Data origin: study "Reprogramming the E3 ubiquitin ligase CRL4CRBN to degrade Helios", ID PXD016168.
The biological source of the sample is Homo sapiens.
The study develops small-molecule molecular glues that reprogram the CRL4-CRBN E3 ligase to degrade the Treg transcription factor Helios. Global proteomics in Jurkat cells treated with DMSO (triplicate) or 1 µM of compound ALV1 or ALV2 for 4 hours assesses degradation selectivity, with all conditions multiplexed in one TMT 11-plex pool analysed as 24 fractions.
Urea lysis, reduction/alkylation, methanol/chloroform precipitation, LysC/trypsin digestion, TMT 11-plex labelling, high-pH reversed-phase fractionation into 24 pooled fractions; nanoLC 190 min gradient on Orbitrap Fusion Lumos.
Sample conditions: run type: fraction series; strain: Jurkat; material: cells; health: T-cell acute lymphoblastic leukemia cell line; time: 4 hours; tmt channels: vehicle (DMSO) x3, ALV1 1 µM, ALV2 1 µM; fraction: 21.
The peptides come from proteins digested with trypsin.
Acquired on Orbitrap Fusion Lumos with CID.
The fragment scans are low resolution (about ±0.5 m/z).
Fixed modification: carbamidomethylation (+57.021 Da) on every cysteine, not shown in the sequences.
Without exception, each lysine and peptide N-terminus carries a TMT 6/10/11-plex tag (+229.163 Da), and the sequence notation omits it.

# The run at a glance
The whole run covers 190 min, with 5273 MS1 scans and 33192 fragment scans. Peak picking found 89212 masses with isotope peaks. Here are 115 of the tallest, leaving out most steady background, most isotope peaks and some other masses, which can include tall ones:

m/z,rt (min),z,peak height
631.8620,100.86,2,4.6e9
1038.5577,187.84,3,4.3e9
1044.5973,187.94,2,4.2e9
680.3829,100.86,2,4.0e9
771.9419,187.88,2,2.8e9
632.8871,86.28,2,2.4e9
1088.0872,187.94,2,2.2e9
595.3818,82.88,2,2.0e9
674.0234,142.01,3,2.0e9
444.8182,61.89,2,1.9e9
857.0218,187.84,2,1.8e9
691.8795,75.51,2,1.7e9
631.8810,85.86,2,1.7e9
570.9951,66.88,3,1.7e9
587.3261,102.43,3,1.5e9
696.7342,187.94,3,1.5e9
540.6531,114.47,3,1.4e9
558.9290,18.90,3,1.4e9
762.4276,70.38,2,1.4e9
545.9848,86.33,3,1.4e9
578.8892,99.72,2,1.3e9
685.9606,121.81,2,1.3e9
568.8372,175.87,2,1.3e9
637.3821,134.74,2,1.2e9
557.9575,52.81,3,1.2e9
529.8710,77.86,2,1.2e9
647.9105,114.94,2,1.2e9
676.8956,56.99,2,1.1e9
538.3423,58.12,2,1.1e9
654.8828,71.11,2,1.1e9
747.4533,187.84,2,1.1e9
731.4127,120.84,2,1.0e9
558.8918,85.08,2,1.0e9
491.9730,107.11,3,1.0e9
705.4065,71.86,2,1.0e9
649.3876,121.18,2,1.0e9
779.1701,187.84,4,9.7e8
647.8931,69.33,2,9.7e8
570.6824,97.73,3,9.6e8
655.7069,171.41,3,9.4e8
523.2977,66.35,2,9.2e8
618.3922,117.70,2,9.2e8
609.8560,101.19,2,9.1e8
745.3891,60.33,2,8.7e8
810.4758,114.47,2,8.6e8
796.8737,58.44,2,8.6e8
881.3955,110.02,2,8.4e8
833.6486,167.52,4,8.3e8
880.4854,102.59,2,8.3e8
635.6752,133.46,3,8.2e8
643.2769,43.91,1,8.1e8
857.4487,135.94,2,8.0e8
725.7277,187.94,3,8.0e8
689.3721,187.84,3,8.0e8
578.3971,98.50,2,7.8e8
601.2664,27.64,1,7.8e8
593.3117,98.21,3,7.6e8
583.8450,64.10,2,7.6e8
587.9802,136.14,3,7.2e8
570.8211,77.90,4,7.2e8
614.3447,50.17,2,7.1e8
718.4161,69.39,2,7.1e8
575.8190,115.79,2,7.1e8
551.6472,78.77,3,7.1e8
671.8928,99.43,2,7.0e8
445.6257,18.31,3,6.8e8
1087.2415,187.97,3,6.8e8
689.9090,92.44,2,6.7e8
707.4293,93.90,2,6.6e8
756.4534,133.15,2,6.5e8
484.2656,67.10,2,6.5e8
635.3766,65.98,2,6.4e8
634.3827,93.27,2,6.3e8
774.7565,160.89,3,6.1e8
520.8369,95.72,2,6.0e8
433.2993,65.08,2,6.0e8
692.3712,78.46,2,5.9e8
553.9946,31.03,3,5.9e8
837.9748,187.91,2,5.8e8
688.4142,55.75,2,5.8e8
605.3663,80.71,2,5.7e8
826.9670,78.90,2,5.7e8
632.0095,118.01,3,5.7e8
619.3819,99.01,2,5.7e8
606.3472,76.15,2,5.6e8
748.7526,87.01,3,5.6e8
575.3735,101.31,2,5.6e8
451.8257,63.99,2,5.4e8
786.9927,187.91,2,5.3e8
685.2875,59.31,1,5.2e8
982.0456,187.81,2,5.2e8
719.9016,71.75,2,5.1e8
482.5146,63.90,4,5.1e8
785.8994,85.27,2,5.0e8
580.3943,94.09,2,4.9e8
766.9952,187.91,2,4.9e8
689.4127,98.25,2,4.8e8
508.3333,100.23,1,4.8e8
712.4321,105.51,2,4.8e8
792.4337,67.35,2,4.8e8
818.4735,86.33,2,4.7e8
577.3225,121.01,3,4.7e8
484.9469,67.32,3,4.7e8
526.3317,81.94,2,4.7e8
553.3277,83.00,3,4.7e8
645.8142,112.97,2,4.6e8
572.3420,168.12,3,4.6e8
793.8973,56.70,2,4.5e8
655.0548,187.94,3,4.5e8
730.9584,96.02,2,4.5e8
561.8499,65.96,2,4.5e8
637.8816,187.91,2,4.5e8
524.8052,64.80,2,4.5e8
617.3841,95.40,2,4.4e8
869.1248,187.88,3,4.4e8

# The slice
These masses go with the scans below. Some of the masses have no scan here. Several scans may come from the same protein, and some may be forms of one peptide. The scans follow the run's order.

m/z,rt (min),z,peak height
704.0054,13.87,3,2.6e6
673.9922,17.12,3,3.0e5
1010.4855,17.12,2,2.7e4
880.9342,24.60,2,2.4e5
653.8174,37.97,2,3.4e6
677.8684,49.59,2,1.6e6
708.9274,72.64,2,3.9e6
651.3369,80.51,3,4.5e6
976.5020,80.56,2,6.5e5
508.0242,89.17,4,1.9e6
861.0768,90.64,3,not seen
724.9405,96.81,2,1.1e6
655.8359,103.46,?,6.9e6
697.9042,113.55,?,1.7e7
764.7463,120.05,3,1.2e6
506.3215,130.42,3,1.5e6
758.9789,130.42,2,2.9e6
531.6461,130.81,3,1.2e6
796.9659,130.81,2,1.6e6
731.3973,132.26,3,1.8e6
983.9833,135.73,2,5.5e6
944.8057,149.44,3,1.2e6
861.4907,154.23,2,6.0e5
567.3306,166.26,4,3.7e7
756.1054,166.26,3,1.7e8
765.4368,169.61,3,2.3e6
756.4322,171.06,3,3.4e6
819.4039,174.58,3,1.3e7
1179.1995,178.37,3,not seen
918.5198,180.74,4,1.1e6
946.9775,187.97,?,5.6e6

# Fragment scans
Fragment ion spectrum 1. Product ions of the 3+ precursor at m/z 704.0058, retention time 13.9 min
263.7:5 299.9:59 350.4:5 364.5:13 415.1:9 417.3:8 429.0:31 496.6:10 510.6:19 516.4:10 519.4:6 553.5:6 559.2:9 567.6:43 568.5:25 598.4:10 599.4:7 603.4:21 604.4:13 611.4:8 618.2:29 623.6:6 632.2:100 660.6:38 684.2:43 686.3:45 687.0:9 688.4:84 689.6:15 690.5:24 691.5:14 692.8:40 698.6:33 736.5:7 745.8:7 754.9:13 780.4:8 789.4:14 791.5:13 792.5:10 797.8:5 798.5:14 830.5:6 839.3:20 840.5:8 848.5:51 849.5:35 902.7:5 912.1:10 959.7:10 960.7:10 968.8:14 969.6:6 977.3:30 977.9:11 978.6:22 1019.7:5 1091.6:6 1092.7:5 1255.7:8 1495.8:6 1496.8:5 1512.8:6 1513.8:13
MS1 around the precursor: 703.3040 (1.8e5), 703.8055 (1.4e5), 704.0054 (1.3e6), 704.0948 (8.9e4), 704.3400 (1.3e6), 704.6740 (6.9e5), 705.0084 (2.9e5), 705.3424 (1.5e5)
Labelled peaks:
299.9  b3(2+)
364.5  b4(2+)
417.3  y3
429.0  b5(2+)
510.6  b6(2+)
516.4  y4
567.6  b7(2+)
598.4  b3
603.4  y5
632.2  b8(2+)
660.6  b9(2+)
690.5  y6
691.5  y6 iso1
692.8  y12(2+)
791.5  y7
797.8  b12(2+)
830.5  y8-H2O
848.5  y8
849.5  y8 iso1
902.7  b14-H2O(2+)
968.8  b15(2+)
977.3  y9
1019.7  b6
1091.6  y10
1495.8  y13-NH3
1496.8  y13-NH3 iso1
1512.8  y13
Interpretation: RPDEEYNEGTSSVQNR (secure, 99%)
From: Zinc finger protein 654 (ZNF654, Q8IZM8)

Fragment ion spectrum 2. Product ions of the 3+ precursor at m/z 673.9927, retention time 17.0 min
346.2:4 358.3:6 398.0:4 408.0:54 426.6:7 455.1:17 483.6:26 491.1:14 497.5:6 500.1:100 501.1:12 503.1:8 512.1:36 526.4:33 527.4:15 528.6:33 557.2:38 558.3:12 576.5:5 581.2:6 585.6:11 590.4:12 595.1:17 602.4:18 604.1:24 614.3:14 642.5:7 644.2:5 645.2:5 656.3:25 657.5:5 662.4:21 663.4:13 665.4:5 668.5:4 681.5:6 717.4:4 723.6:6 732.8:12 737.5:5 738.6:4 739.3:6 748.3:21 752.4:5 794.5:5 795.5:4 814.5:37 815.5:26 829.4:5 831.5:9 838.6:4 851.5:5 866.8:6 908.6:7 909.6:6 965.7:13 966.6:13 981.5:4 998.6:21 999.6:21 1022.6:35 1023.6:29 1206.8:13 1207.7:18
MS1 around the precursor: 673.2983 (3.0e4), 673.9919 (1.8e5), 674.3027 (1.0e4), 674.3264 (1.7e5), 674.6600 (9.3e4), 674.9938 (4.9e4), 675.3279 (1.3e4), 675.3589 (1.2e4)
Labelled peaks:
346.2  y4
358.3  b1
408.0  y9(2+)
491.1  y11-H2O(2+)
500.1  y11(2+)
512.1  b11(2+)
526.4  b3
527.4  b3 iso1
528.6  y12(2+)
557.2  y7 or y13(2+)
585.6  y14(2+)
595.1  b13-H2O(2+)
604.1  b13(2+)
642.5  y16(2+)
717.4  y8
732.8  b15(2+)
737.5  b6
748.3  y19(2+)
794.5  b7
814.5  y9
851.5  b8
908.6  b9
965.7  b10
981.5  y11-NH3
998.6  y11
1022.6  b11
1206.8  b13
Interpretation: QPAPGGGGGGGPSPCGPGGGGR (secure, 99%)
From: 3'-5' RNA helicase YTHDC2 (YTHDC2, Q9H6S0)

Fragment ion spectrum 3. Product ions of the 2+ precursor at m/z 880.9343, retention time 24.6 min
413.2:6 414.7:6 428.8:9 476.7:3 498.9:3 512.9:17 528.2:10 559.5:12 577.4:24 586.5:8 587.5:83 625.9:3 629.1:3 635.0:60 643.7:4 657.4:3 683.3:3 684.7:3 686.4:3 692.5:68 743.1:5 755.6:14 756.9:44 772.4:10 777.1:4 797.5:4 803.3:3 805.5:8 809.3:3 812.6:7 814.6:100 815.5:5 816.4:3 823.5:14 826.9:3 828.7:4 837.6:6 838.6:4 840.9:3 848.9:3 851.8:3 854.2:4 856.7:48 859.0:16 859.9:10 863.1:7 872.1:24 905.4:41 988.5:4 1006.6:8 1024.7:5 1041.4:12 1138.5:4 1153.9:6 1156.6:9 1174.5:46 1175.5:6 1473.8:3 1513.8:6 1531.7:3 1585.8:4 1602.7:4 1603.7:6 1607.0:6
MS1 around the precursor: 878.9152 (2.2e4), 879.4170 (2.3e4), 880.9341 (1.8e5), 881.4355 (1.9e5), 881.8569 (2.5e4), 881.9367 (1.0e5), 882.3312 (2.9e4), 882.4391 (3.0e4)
Labelled peaks:
512.9  b6(2+)
559.5  a1
577.4  b7(2+)
587.5  b1
635.0  b8(2+)
684.7  b2
692.5  b9(2+)
755.6  b3
756.9  b10(2+)
805.5  b11-H2O(2+)
814.6  b11(2+)
828.7  a4
856.7  b4
872.1  precursor-H2O(2+)
905.4  y8
988.5  y9-H2O
1006.6  y9
1024.7  b6
1153.9  b7
1156.6  y11-H2O
1174.5  y11
1175.5  y11 iso1
Interpretation: KPATPAEDDEDD (secure, 99%)
From: Elongation factor 1-delta (EEF1D, P29692)

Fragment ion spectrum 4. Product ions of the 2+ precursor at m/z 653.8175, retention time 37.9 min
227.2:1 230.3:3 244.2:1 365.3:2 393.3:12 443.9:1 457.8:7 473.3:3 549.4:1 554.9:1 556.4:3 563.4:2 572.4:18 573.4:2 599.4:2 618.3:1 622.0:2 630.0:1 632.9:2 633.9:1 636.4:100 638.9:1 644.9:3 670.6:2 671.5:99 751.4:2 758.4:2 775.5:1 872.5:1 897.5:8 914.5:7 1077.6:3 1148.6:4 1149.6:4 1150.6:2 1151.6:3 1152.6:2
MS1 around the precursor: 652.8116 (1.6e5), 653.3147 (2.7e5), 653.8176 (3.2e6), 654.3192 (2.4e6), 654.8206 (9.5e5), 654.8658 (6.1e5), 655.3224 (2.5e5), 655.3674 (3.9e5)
Labelled peaks:
365.3  a1
393.3  y4 or b1
556.4  b2
636.4  y6
644.9  precursor-H2O(2+)
671.5  b3
758.4  b4
897.5  b5-NH3
Interpretation: YYDSRPGGY (secure, 99%)
From: RNA-binding protein 3 (RBM3, P98179)

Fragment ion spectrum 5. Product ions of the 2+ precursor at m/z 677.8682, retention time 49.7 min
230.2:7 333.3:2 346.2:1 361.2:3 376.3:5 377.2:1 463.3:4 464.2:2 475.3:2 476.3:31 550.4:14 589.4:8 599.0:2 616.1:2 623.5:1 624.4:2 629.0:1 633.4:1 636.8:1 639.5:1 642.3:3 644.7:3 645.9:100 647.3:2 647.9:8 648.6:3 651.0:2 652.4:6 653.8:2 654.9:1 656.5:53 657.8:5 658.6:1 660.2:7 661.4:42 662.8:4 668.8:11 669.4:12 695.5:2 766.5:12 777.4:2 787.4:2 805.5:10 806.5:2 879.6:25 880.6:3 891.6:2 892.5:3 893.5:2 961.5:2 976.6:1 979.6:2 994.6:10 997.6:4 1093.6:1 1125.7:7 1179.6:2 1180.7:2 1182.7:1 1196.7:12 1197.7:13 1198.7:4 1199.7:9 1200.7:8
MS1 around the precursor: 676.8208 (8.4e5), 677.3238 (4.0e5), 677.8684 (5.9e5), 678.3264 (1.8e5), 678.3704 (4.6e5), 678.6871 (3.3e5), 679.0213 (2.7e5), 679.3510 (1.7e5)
Labelled peaks:
361.2  b1
376.3  y1
377.2  y1 iso1
463.3  y2
476.3  b2
550.4  y3
589.4  b3
668.8  precursor-H2O(2+)
766.5  y5
805.5  b5
806.5  b5 iso1
879.6  y6
880.6  y6 iso1
892.5  b6
994.6  y7
Interpretation: MDLSESSK (secure, 99%)
From: Glutamine and serine-rich protein 1 (QSER1, Q2KHR3)

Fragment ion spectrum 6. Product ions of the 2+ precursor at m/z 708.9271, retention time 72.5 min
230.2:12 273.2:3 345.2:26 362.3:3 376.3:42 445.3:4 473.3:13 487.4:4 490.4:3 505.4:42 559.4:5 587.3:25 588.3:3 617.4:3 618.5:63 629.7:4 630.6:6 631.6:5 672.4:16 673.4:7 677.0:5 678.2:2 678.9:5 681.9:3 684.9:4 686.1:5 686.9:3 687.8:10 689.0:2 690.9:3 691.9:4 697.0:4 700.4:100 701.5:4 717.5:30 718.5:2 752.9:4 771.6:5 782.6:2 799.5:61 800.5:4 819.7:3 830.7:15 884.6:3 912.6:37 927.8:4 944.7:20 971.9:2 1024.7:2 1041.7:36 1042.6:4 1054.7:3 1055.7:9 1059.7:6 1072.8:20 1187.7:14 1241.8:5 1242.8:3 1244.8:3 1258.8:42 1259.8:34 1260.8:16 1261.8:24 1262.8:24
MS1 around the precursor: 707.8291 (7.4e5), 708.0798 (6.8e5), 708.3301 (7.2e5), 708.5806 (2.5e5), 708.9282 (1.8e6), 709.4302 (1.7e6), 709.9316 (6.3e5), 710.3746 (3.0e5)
Labelled peaks:
345.2  b1
376.3  y1
445.3  a2
473.3  b2
487.4  y2-H2O
505.4  y2
559.4  a3
587.3  b3
588.3  b3 iso1
618.5  y3
672.4  a4
717.5  y4
718.5  y4 iso1
771.6  a5
782.6  b5-NH3
799.5  b5
800.5  b5 iso1
830.7  y5
884.6  a6
912.6  b6
944.7  y6
1024.7  b7-NH3
1041.7  b7
1042.6  b7 iso1
1054.7  y7-H2O
1055.7  y7-NH3
1072.8  y7
Interpretation: DQNLVIEK (secure, 99%)
From: Little elongation complex subunit 1 (ICE1, Q9Y2F5)

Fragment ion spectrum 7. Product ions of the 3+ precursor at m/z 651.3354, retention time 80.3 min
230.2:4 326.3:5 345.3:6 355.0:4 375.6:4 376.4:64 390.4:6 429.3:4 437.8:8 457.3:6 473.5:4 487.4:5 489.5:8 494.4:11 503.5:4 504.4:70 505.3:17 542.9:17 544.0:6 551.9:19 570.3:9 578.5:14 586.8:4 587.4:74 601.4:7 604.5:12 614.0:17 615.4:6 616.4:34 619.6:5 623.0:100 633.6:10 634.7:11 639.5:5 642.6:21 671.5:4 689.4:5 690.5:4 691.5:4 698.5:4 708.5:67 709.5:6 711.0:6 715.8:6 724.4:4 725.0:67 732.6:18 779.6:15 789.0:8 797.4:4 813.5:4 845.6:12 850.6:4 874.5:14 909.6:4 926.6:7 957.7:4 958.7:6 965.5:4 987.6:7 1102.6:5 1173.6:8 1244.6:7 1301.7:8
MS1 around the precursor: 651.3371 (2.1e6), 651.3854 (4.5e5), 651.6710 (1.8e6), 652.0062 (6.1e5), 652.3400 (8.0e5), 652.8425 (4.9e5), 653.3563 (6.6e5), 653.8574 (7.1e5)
Labelled peaks:
326.3  y3(2+)
345.3  b1
355.0  y4(2+)
376.4  y1
390.4  y5(2+)
494.4  b7(2+)
504.4  y2
542.9  b8-H2O(2+)
551.9  b8(2+)
578.5  b9-H2O(2+)
587.4  b9(2+)
614.0  b10-H2O(2+)
623.0  b10(2+)
633.6  y3-H2O
642.6  b11-H2O(2+)
671.5  b4-H2O
689.4  b4
691.5  y4-NH3
708.5  y4
709.5  y4 iso1
779.6  y5
789.0  b13(2+)
850.6  y6
874.5  b6
965.5  y7
987.6  b7
1102.6  b8
1173.6  b9
1244.6  b10
1301.7  b11
Interpretation: DCPSGQLDAAGFQK (secure, 99%)
From: Neuronal calcium sensor 1 (NCS1, P62166)

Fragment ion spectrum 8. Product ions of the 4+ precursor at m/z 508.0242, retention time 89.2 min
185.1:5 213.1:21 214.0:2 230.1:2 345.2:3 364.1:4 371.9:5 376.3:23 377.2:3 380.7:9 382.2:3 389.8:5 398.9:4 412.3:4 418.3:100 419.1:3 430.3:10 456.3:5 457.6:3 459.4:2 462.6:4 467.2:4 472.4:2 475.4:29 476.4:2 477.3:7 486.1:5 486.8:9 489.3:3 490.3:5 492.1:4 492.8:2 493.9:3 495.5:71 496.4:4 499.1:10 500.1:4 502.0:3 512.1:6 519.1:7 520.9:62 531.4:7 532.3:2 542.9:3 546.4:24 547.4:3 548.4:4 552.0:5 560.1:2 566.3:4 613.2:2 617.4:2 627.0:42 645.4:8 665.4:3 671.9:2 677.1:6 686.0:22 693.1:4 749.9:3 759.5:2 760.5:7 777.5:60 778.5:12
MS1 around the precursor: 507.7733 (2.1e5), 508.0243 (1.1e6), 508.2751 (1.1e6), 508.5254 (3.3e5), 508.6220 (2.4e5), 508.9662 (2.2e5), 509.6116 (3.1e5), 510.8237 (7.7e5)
Labelled peaks: none
Interpretation: unidentified

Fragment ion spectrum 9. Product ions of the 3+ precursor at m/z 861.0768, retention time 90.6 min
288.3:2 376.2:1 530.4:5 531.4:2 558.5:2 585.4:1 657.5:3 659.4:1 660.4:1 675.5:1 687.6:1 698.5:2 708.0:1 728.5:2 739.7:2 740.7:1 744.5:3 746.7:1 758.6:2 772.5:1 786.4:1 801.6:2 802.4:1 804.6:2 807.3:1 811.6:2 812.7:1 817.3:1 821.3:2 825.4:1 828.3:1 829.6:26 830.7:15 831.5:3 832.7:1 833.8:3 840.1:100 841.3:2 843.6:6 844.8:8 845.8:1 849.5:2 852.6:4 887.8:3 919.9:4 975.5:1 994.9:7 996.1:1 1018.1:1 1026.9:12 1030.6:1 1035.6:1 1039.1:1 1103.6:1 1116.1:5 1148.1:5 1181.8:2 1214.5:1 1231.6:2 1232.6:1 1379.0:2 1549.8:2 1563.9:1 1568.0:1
Labelled peaks: none
Interpretation: none found

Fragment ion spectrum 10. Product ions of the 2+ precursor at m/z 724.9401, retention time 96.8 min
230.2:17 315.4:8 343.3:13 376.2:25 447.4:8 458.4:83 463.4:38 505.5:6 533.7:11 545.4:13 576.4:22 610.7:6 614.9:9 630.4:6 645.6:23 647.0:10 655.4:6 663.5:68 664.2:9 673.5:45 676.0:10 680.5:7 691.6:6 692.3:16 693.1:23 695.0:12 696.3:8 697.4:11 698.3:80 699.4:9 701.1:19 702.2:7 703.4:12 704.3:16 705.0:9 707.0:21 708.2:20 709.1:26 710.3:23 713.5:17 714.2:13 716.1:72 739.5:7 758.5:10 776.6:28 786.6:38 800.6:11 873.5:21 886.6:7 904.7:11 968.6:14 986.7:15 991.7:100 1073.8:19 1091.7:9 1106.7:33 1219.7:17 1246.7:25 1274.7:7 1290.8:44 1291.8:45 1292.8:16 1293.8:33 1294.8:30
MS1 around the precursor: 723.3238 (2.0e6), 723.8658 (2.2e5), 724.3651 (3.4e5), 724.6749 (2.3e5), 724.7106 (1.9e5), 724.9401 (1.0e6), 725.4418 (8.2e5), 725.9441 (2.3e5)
Labelled peaks:
315.4  a1
343.3  b1
376.2  y1
458.4  b2
463.4  y2
545.4  b3
576.4  y3
655.4  b4-H2O
663.5  y4
673.5  b4
716.1  precursor-H2O(2+)
776.6  y5
786.6  b5
873.5  b6
886.6  y6-H2O
904.7  y6
968.6  b7-H2O
986.7  b7
991.7  y7
1073.8  b8
1106.7  y8
Interpretation: LDSQISLSK (secure, 99%)
From: LysM and putative peptidoglycan-binding domain-containing protein 1 (LYSMD1, Q96S90)

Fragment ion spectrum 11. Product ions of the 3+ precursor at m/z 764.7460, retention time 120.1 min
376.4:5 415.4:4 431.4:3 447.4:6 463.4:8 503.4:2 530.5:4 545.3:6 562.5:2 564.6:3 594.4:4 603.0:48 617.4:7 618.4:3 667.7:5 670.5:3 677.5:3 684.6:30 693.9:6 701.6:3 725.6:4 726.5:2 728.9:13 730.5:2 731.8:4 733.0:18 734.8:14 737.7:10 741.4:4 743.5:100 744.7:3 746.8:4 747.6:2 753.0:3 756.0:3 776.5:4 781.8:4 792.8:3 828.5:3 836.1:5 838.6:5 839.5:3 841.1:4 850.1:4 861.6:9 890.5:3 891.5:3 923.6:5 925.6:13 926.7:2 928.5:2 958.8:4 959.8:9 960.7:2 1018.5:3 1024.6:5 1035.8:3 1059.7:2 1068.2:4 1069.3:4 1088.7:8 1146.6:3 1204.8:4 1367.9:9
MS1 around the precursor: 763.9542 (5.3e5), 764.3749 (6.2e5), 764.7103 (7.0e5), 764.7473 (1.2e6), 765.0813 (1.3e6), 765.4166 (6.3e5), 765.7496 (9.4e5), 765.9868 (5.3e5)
Labelled peaks:
376.4  y1
447.4  y2
463.4  y6(2+)
594.4  y3
684.6  b7(2+)
741.4  y4
776.5  b9(2+)
828.5  y5
850.1  b10(2+)
923.6  b11(2+)
925.6  y6
926.7  y6 iso1
1088.7  y7
1204.8  b6
1367.9  b7
Interpretation: KLEMEDYPSFM(ox)AK (secure, 99%)
From: Protein AATF (AATF, Q9NY61)

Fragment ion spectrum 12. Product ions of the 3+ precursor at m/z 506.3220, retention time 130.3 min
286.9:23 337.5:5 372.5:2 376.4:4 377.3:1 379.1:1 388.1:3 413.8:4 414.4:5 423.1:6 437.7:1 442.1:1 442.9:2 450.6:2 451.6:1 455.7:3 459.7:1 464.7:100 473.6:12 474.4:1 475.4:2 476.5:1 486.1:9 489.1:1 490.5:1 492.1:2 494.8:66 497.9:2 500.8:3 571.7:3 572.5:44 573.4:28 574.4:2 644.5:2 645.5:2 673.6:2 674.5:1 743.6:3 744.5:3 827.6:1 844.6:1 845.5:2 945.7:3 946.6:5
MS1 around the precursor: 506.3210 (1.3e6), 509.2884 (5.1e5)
Labelled peaks:
286.9  y3(2+)
337.5  y4(2+)
376.4  y1
388.1  y5(2+)
413.8  b6-H2O(2+)
464.7  b7-H2O(2+)
473.6  b7(2+)
475.4  y2
572.5  y3
743.6  b5
844.6  b6
945.7  b7
Interpretation: FAPVVTTPVK (secure, 99%)
From: Histone-lysine N-methyltransferase 2B (KMT2B, Q9UMN6)

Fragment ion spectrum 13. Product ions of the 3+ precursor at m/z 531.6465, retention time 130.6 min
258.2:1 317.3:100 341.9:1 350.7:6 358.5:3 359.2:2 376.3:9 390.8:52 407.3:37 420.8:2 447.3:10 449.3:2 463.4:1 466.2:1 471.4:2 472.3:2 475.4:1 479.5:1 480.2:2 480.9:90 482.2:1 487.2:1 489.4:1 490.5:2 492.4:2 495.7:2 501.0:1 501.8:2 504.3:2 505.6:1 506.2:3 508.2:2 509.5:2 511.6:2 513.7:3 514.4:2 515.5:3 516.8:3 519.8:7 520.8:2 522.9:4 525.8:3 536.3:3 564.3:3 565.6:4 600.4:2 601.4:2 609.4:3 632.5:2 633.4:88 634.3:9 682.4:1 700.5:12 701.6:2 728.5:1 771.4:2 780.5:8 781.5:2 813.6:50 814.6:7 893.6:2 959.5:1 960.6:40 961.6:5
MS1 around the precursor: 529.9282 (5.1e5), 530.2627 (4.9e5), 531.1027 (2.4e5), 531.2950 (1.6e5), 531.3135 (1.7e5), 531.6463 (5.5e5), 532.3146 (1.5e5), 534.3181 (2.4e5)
Labelled peaks:
317.3  y3(2+)
350.7  b5(2+)
376.3  y1
390.8  y4(2+)
407.3  b6(2+)
447.3  y5(2+)
480.9  b7(2+)
536.3  y2
600.4  b9-H2O(2+)
609.4  b9(2+)
633.4  y3
634.3  y3 iso1
700.5  b5
701.6  b5 iso1
780.5  y4
781.5  y4 iso1
813.6  b6
814.6  b6 iso1
893.6  y5
960.6  b7
961.6  b7 iso1
Interpretation: VANSVLFPCK (secure, 99%)
From: E3 ubiquitin-protein ligase SIAH1 (SIAH1, Q8IUQ4)

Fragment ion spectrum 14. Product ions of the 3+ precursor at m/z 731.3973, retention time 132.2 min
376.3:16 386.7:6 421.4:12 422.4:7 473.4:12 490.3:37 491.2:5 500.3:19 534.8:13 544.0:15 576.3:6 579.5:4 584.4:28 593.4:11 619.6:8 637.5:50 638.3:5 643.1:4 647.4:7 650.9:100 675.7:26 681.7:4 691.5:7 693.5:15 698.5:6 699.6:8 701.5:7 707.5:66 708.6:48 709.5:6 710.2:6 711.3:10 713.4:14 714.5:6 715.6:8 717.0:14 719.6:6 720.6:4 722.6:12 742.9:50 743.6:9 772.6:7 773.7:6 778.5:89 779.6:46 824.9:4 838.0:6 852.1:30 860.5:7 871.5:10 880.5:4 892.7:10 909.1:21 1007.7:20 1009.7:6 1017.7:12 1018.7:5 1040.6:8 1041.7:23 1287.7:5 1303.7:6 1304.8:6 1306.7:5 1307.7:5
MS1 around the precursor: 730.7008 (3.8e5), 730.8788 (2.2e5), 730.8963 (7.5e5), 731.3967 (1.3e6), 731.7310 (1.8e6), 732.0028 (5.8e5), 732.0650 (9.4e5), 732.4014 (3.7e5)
Labelled peaks:
376.3  y1
473.4  y2-NH3
490.3  y2
491.2  y2 iso1
500.3  b6(2+)
534.8  b7-H2O(2+)
544.0  b7(2+)
584.4  b8-H2O(2+)
593.4  b8(2+)
637.5  y3
638.3  y3 iso1
650.9  b9(2+)
691.5  y4-NH3
698.5  b10-H2O(2+)
707.5  b10(2+)
711.3  y11(2+)
742.9  b11(2+)
772.6  b4
778.5  b12(2+)
852.1  b13(2+)
871.5  b5
892.7  y6
1007.7  y7
Interpretation: FEEHVQSVDIAAFNK (secure, 99%)
From: Elongation factor 1-delta (EEF1D, P29692)

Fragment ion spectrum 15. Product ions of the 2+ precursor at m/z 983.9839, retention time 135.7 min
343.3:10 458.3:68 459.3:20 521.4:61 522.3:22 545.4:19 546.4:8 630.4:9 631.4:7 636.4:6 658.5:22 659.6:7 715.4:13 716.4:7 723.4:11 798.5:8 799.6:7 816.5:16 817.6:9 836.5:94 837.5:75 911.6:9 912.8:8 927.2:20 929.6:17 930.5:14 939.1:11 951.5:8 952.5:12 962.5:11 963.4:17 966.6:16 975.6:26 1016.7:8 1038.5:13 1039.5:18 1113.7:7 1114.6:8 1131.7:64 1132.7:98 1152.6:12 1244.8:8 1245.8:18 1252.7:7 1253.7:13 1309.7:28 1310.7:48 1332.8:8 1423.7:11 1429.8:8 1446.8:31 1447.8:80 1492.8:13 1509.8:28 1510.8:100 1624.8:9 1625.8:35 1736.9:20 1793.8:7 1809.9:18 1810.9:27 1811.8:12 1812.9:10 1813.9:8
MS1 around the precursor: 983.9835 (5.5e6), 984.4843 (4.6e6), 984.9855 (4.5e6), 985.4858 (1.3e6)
Labelled peaks:
343.3  b1 or y3-H2O
458.3  b2
459.3  b2 iso1
521.4  y4
522.3  y4 iso1
545.4  b3
546.4  b3 iso1
630.4  a4
636.4  y5
658.5  b4
659.6  b4 iso1
715.4  b5
716.4  b5 iso1
723.4  y6
798.5  b6-H2O
816.5  b6
817.6  b6 iso1
836.5  y7
911.6  b7-H2O
929.6  b7
951.5  y8
1016.7  b8
1038.5  y9
1113.7  b9-H2O
1114.6  b9-NH3
1131.7  b9
1244.8  b10
1252.7  y11
1309.7  y12
1446.8  b12
1492.8  y14-NH3
1509.8  y14
1624.8  y15
Interpretation: IDSLGTLSDLSDCEGR (secure, 99%)
From: Histone-lysine N-methyltransferase 2B (KMT2B, Q9UMN6)

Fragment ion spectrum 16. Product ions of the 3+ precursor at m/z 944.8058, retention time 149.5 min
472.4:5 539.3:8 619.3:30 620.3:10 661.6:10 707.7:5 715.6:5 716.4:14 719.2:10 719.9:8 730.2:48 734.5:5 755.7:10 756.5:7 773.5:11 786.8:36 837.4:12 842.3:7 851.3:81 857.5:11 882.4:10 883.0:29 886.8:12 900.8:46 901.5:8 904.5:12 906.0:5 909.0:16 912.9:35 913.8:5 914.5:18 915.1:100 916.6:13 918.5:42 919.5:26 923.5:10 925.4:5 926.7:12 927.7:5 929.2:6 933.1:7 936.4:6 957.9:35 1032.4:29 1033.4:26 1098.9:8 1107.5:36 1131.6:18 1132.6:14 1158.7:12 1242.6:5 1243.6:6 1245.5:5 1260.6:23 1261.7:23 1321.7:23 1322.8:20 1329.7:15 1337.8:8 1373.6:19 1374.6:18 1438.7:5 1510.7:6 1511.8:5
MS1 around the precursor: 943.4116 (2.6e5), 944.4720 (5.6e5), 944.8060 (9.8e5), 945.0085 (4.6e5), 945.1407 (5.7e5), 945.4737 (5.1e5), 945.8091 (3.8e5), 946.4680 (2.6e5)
Labelled peaks: none
Interpretation: no peptide assigned

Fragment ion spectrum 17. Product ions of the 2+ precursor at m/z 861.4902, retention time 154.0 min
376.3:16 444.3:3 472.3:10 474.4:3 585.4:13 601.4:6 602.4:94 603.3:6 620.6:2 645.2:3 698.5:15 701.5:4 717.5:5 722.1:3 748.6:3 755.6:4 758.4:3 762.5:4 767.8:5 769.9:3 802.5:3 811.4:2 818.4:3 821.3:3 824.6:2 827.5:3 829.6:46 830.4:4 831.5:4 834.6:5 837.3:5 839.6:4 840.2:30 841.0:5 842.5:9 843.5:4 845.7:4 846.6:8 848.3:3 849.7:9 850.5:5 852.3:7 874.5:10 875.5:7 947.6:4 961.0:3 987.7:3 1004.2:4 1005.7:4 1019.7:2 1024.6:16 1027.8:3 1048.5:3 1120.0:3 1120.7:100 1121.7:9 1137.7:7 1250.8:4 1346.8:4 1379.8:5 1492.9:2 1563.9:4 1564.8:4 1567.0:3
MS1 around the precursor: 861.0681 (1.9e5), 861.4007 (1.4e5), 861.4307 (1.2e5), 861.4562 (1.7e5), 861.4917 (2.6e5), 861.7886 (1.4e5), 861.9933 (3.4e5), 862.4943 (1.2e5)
Labelled peaks:
376.3  y1
444.3  a2
472.3  b2
585.4  b3
602.4  y3
603.3  y3 iso1
698.5  b4
717.5  y4
755.6  b5
824.6  b6-H2O
842.5  b6
843.5  b6 iso1
987.7  b7-H2O
1005.7  b7
1024.6  y7
1120.7  b8
1121.7  b8 iso1
1137.7  y8
1250.8  y9
1346.8  b10
1379.8  y10
Interpretation: IELLGSYDPQ(deam)K (secure, 98%)
From: Low molecular weight phosphotyrosine protein phosphatase (ACP1, P24666)

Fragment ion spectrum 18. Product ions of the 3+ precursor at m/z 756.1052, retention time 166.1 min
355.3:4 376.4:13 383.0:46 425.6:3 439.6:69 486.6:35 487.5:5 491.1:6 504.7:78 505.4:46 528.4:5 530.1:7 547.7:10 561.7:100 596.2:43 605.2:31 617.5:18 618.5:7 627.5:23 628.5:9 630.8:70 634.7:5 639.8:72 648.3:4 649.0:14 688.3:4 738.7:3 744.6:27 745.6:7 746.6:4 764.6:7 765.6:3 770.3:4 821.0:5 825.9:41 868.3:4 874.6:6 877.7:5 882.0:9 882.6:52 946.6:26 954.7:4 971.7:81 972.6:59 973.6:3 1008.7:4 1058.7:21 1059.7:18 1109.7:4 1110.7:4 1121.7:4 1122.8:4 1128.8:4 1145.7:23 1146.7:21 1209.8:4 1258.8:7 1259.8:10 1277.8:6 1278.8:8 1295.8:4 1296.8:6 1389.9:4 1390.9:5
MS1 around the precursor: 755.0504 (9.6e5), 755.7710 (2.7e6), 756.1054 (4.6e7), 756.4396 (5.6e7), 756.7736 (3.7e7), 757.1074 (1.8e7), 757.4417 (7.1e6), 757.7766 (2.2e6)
Labelled peaks:
376.4  y1
383.0  b5(2+)
439.6  b6(2+)
486.6  y6(2+)
528.4  b3
547.7  y12(3+)
561.7  b8(2+)
605.2  b9(2+)
617.5  y3
618.5  y3 iso1
627.5  b4
628.5  b4 iso1
764.6  b5
765.6  b5 iso1
825.9  b13(2+)
874.6  y5
877.7  b6
882.0  b14(2+)
954.7  y6-NH3
971.7  y6
972.6  y6 iso1
1008.7  b7
1058.7  y7
1059.7  y7 iso1
1121.7  b8
1145.7  y8
1258.8  y9
1277.8  b10-H2O
1278.8  b10-NH3
1295.8  b10
1389.9  y10
Interpretation: ANIVHLMLSSPEQIQK (secure, 99%)
From: Exportin-2 (CSE1L, P55060)

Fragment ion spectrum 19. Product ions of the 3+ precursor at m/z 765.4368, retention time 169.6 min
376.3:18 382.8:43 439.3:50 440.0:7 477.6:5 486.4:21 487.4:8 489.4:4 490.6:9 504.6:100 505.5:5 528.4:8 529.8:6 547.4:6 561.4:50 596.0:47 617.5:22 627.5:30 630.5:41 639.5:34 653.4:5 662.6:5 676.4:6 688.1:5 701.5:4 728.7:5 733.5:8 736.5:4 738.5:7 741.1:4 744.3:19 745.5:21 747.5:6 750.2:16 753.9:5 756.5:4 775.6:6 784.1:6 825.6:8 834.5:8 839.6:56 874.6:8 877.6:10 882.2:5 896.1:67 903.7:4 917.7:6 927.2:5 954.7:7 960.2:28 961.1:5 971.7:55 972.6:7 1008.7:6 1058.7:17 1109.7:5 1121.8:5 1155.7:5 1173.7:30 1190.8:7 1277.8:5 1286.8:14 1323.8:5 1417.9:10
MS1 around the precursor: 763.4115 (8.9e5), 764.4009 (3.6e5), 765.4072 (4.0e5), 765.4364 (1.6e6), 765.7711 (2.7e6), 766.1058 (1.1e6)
Relative to scan 18, this peptide measures about 27.99 Da heavier. Recurring here: that scan's b7, b8, b8(2+), y1, y3, y5, y6 and y7. Shifted by that mass, divided by the ion's charge: that scan's b10 to 1323.8, b13(2+) to 839.6, b14(2+) to 896.1, y8 to 1173.7, y9 to 1286.8.
Labelled peaks:
376.3  y1
382.8  b5(2+)
439.3  b6(2+)
486.4  y2-H2O or y6(2+)
504.6  y2 or b7(2+)
528.4  b3
529.8  y7(2+)
561.4  b8(2+)
617.5  y3
627.5  b4
653.4  b10-H2O(2+)
662.6  b10(2+)
736.5  a5
745.5  y4
747.5  b5-NH3
775.6  b12(2+)
825.6  y12-H2O(2+)
834.5  y12(2+)
839.6  b13(2+)
874.6  y5
877.6  b6
896.1  b14(2+)
954.7  y6-NH3
960.2  b15(2+)
971.7  y6
972.6  y6 iso1
1008.7  b7
1058.7  y7
1121.8  b8
1155.7  y8-H2O
1173.7  y8
1286.8  y9
1323.8  b10
1417.9  y10
Interpretation: ANIVHLMLS(fo)SPEQIQK (probable, 85%)
From: Exportin-2 (CSE1L, P55060)

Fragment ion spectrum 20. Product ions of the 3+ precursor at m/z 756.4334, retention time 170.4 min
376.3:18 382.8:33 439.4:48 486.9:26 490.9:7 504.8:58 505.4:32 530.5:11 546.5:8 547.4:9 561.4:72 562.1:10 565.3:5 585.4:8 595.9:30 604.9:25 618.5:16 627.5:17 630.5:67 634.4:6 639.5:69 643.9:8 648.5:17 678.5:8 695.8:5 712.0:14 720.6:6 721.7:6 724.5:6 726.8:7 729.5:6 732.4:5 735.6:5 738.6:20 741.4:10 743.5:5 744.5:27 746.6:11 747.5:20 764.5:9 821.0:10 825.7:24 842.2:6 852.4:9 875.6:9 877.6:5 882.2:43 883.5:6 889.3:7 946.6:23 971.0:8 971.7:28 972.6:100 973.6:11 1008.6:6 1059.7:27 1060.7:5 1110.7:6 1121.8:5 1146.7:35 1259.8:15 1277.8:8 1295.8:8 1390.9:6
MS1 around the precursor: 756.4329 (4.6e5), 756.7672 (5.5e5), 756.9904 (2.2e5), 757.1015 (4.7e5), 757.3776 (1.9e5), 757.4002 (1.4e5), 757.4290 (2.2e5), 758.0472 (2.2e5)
Against scan 18, the neutral mass is about 0.98 Da heavier. Recurring here: that scan's b8, b8(2+), b9(2+), b10, b13(2+), b14(2+), y1 and y6(2+).
Labelled peaks:
376.3  y1
382.8  b5(2+)
439.4  b6(2+)
486.9  y6(2+)
504.8  b7(2+)
505.4  y2
530.5  y7(2+)
561.4  b8(2+)
595.9  b9-H2O(2+)
604.9  b9(2+)
618.5  y3
627.5  b4
630.5  y9(2+)
639.5  b10-H2O(2+)
648.5  b10(2+)
695.8  y10(2+)
729.5  y4-NH3
743.5  y11-H2O(2+)
746.6  y4
747.5  b5-NH3
764.5  b5
821.0  y12(2+)
825.7  b13(2+)
875.6  y5
877.6  b6
882.2  b14(2+)
946.6  b15(2+)
972.6  y6
973.6  y6 iso1
1008.6  b7
1059.7  y7
1060.7  y7 iso1
1121.8  b8
1146.7  y8
1259.8  y9
1277.8  b10-H2O
1295.8  b10
1390.9  y10
Interpretation: ANIVHLMLSSPEQIQ(deam)K (secure, 99%)
From: Exportin-2 (CSE1L, P55060)

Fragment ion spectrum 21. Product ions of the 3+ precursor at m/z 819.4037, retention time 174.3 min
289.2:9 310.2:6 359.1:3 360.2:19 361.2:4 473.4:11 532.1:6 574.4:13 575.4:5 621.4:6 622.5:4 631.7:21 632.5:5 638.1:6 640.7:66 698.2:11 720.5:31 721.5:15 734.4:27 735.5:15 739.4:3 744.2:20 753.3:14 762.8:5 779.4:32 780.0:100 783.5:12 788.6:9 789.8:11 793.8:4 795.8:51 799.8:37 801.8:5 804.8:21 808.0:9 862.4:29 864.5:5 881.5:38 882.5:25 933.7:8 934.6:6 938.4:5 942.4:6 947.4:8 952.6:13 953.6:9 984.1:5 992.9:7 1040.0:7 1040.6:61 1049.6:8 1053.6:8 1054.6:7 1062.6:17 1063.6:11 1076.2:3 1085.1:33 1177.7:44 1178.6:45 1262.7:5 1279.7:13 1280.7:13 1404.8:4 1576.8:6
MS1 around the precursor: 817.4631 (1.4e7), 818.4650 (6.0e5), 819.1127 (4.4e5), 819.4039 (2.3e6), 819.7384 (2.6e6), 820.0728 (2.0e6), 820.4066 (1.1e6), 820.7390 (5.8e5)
Labelled peaks:
289.2  y2
360.2  y3
361.2  y3 iso1
473.4  y4
574.4  y5
575.4  y5 iso1
621.4  b3
638.1  b9(2+)
640.7  y11(2+)
698.2  y12(2+)
720.5  b4
721.5  b4 iso1
734.4  y6
735.5  y6 iso1
744.2  b11-H2O(2+)
753.3  b11(2+) or y13-H2O(2+)
779.4  b12-H2O(2+)
788.6  b12(2+)
862.4  b13(2+)
864.5  y7-NH3
881.5  y7
882.5  y7 iso1
933.7  b6
952.6  y8
953.6  y8 iso1
1040.0  b16-H2O(2+)
1053.6  y9
1062.6  b7
1063.6  b7 iso1
1177.7  b8
1262.7  y11-NH3
1279.7  y11
Interpretation: VYEVVNEDPETAFCTLANR (secure, 99%)
From: Ubiquitin carboxyl-terminal hydrolase 16 (USP16, Q9Y5T5)

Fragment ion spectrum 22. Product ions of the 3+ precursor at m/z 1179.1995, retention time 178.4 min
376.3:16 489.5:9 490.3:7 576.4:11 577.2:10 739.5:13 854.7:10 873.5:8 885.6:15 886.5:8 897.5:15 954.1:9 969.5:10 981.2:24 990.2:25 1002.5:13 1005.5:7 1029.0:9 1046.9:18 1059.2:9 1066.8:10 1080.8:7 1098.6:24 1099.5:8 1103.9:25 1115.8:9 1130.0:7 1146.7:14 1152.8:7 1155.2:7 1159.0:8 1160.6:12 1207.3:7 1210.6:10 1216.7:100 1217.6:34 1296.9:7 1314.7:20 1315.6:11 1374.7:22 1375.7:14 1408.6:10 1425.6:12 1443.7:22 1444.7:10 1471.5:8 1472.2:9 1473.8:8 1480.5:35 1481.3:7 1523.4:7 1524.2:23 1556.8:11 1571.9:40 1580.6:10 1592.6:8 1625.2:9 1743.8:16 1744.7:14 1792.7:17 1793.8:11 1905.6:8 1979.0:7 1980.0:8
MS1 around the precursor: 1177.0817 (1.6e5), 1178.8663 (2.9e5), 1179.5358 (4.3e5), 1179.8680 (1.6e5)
Labelled peaks:
376.3  y1
489.5  y2
576.4  y3
739.5  y4
854.7  y5
873.5  b5
969.5  y6
981.2  b14-H2O(2+)
990.2  b14(2+)
1002.5  b6
1046.9  b15(2+)
1098.6  y7
1099.5  y7 iso1
1216.7  b8 or y18(2+)
1314.7  y9
1315.6  y9 iso1
1374.7  b10
1375.7  b10 iso1
1425.6  y10-H2O
1443.7  y10
1444.7  y10 iso1
1480.5  b22(2+)
1556.8  y11
1792.7  b13
1793.8  b13 iso1
1979.0  b14
1980.0  b14 iso1
Interpretation: QPCEEETLGTCEEWIESEEDDYSLK at M+1 (probable, 95%)
From: Little elongation complex subunit 1 (ICE1, Q9Y2F5)

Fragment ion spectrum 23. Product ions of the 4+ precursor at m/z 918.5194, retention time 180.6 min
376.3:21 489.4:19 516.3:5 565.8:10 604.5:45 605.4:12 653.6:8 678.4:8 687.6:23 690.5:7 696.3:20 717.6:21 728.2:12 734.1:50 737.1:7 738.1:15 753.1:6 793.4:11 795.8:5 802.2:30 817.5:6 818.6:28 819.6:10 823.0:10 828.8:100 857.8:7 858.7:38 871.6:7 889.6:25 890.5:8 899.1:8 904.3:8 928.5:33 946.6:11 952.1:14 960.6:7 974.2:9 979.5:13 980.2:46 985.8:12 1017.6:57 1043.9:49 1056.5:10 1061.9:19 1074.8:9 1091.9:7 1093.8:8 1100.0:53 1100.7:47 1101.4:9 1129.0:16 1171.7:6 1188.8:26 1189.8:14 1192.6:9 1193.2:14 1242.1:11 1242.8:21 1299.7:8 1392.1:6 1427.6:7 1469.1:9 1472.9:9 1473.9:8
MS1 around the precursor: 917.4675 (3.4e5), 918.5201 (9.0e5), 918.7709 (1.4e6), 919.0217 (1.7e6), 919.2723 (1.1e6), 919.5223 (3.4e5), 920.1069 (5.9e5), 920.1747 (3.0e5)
Labelled peaks:
376.3  y1
489.4  y2
516.3  b5(2+)
565.8  b6(2+)
604.5  y3
605.4  y3 iso1
687.6  b9(2+)
717.6  y4
737.1  y12(2+)
738.1  b10(2+)
802.2  b11(2+)
817.5  a3
818.6  y5
819.6  y5 iso1
857.8  y14(2+)
858.7  b12(2+)
871.6  y6-H2O
889.6  y6
890.5  y6 iso1
960.6  y7
1043.9  b15(2+)
1074.8  y8
1100.0  b16(2+)
1129.0  b17(2+)
1171.7  y9-NH3
1188.8  y9
1189.8  y9 iso1
1192.6  b18(2+)
1299.7  b20(2+)
1392.1  b22(2+)
1427.6  b23(2+)
1469.1  b24-H2O(2+)
1472.9  y12
1473.9  y12 iso1
Interpretation: KEESVVGSVTQLNQQIGQVNNAATLDLK (secure, 99%)
From: Glutamine and serine-rich protein 1 (QSER1, Q2KHR3)

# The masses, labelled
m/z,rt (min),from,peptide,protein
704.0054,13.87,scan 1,RPDEEYNEGTSSVQNR,ZNF654
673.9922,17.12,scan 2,QPAPGGGGGGGPSPCGPGGGGR,YTHDC2
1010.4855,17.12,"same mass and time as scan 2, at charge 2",QPAPGGGGGGGPSPCGPGGGGR,YTHDC2
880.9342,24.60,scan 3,KPATPAEDDEDD,EEF1D
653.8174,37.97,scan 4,YYDSRPGGY,RBM3
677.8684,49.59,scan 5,MDLSESSK,QSER1
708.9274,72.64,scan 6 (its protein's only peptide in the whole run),DQNLVIEK,ICE1 (rests on one peptide)
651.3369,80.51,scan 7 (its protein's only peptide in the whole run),DCPSGQLDAAGFQK,NCS1 (rests on one peptide)
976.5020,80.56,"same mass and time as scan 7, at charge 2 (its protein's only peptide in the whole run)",DCPSGQLDAAGFQK,NCS1 (rests on one peptide)
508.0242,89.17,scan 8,unknown,-
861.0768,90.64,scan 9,unknown,-
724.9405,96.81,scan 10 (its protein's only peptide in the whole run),LDSQISLSK,LYSMD1 (rests on one peptide)
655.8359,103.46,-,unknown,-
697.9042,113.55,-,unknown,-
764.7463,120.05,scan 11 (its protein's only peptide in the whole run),KLEMEDYPSFM(ox)AK,AATF (rests on one peptide)
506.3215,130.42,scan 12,FAPVVTTPVK,KMT2B
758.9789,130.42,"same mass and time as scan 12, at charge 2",FAPVVTTPVK,KMT2B
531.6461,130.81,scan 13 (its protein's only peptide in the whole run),VANSVLFPCK,SIAH1 (rests on one peptide)
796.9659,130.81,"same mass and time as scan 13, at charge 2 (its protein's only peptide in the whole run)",VANSVLFPCK,SIAH1 (rests on one peptide)
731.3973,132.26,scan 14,FEEHVQSVDIAAFNK,EEF1D
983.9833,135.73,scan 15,IDSLGTLSDLSDCEGR,KMT2B
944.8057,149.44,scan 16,unknown,-
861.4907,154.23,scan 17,IELLGSYDPQ(deam)K,ACP1
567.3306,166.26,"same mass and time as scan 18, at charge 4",ANIVHLMLSSPEQIQK,CSE1L
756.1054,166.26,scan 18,ANIVHLMLSSPEQIQK,CSE1L
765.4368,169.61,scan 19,ANIVHLMLS(fo)SPEQIQK,CSE1L
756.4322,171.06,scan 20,ANIVHLMLSSPEQIQ(deam)K,CSE1L
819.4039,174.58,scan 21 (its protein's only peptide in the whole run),VYEVVNEDPETAFCTLANR,USP16 (rests on one peptide)
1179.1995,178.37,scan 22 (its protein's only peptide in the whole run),QPCEEETLGTCEEWIESEEDDYSLK at M+1,ICE1 (rests on one peptide)
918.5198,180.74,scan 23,KEESVVGSVTQLNQQIGQVNNAATLDLK,QSER1
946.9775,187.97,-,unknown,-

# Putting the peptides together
- Scans 3 and 14: 2 peptides of Elongation factor 1-delta (EEF1D, P29692). These scans cover residues 144-155 and 266-280 of its 281 residues.
- Scans 5 and 23: 2 peptides of Glutamine and serine-rich protein 1 (QSER1, Q2KHR3). These scans cover residues 631-658 and 796-803 of its 1735 residues.
- Scans 6 and 22: 2 peptides of Little elongation complex subunit 1 (ICE1, Q9Y2F5). These scans cover residues 1222-1246 and 1413-1420 of its 2266 residues.
- Scans 12 and 15: 2 peptides of Histone-lysine N-methyltransferase 2B (KMT2B, Q9UMN6). These scans cover residues 707-716 and 1737-1752 of its 2715 residues.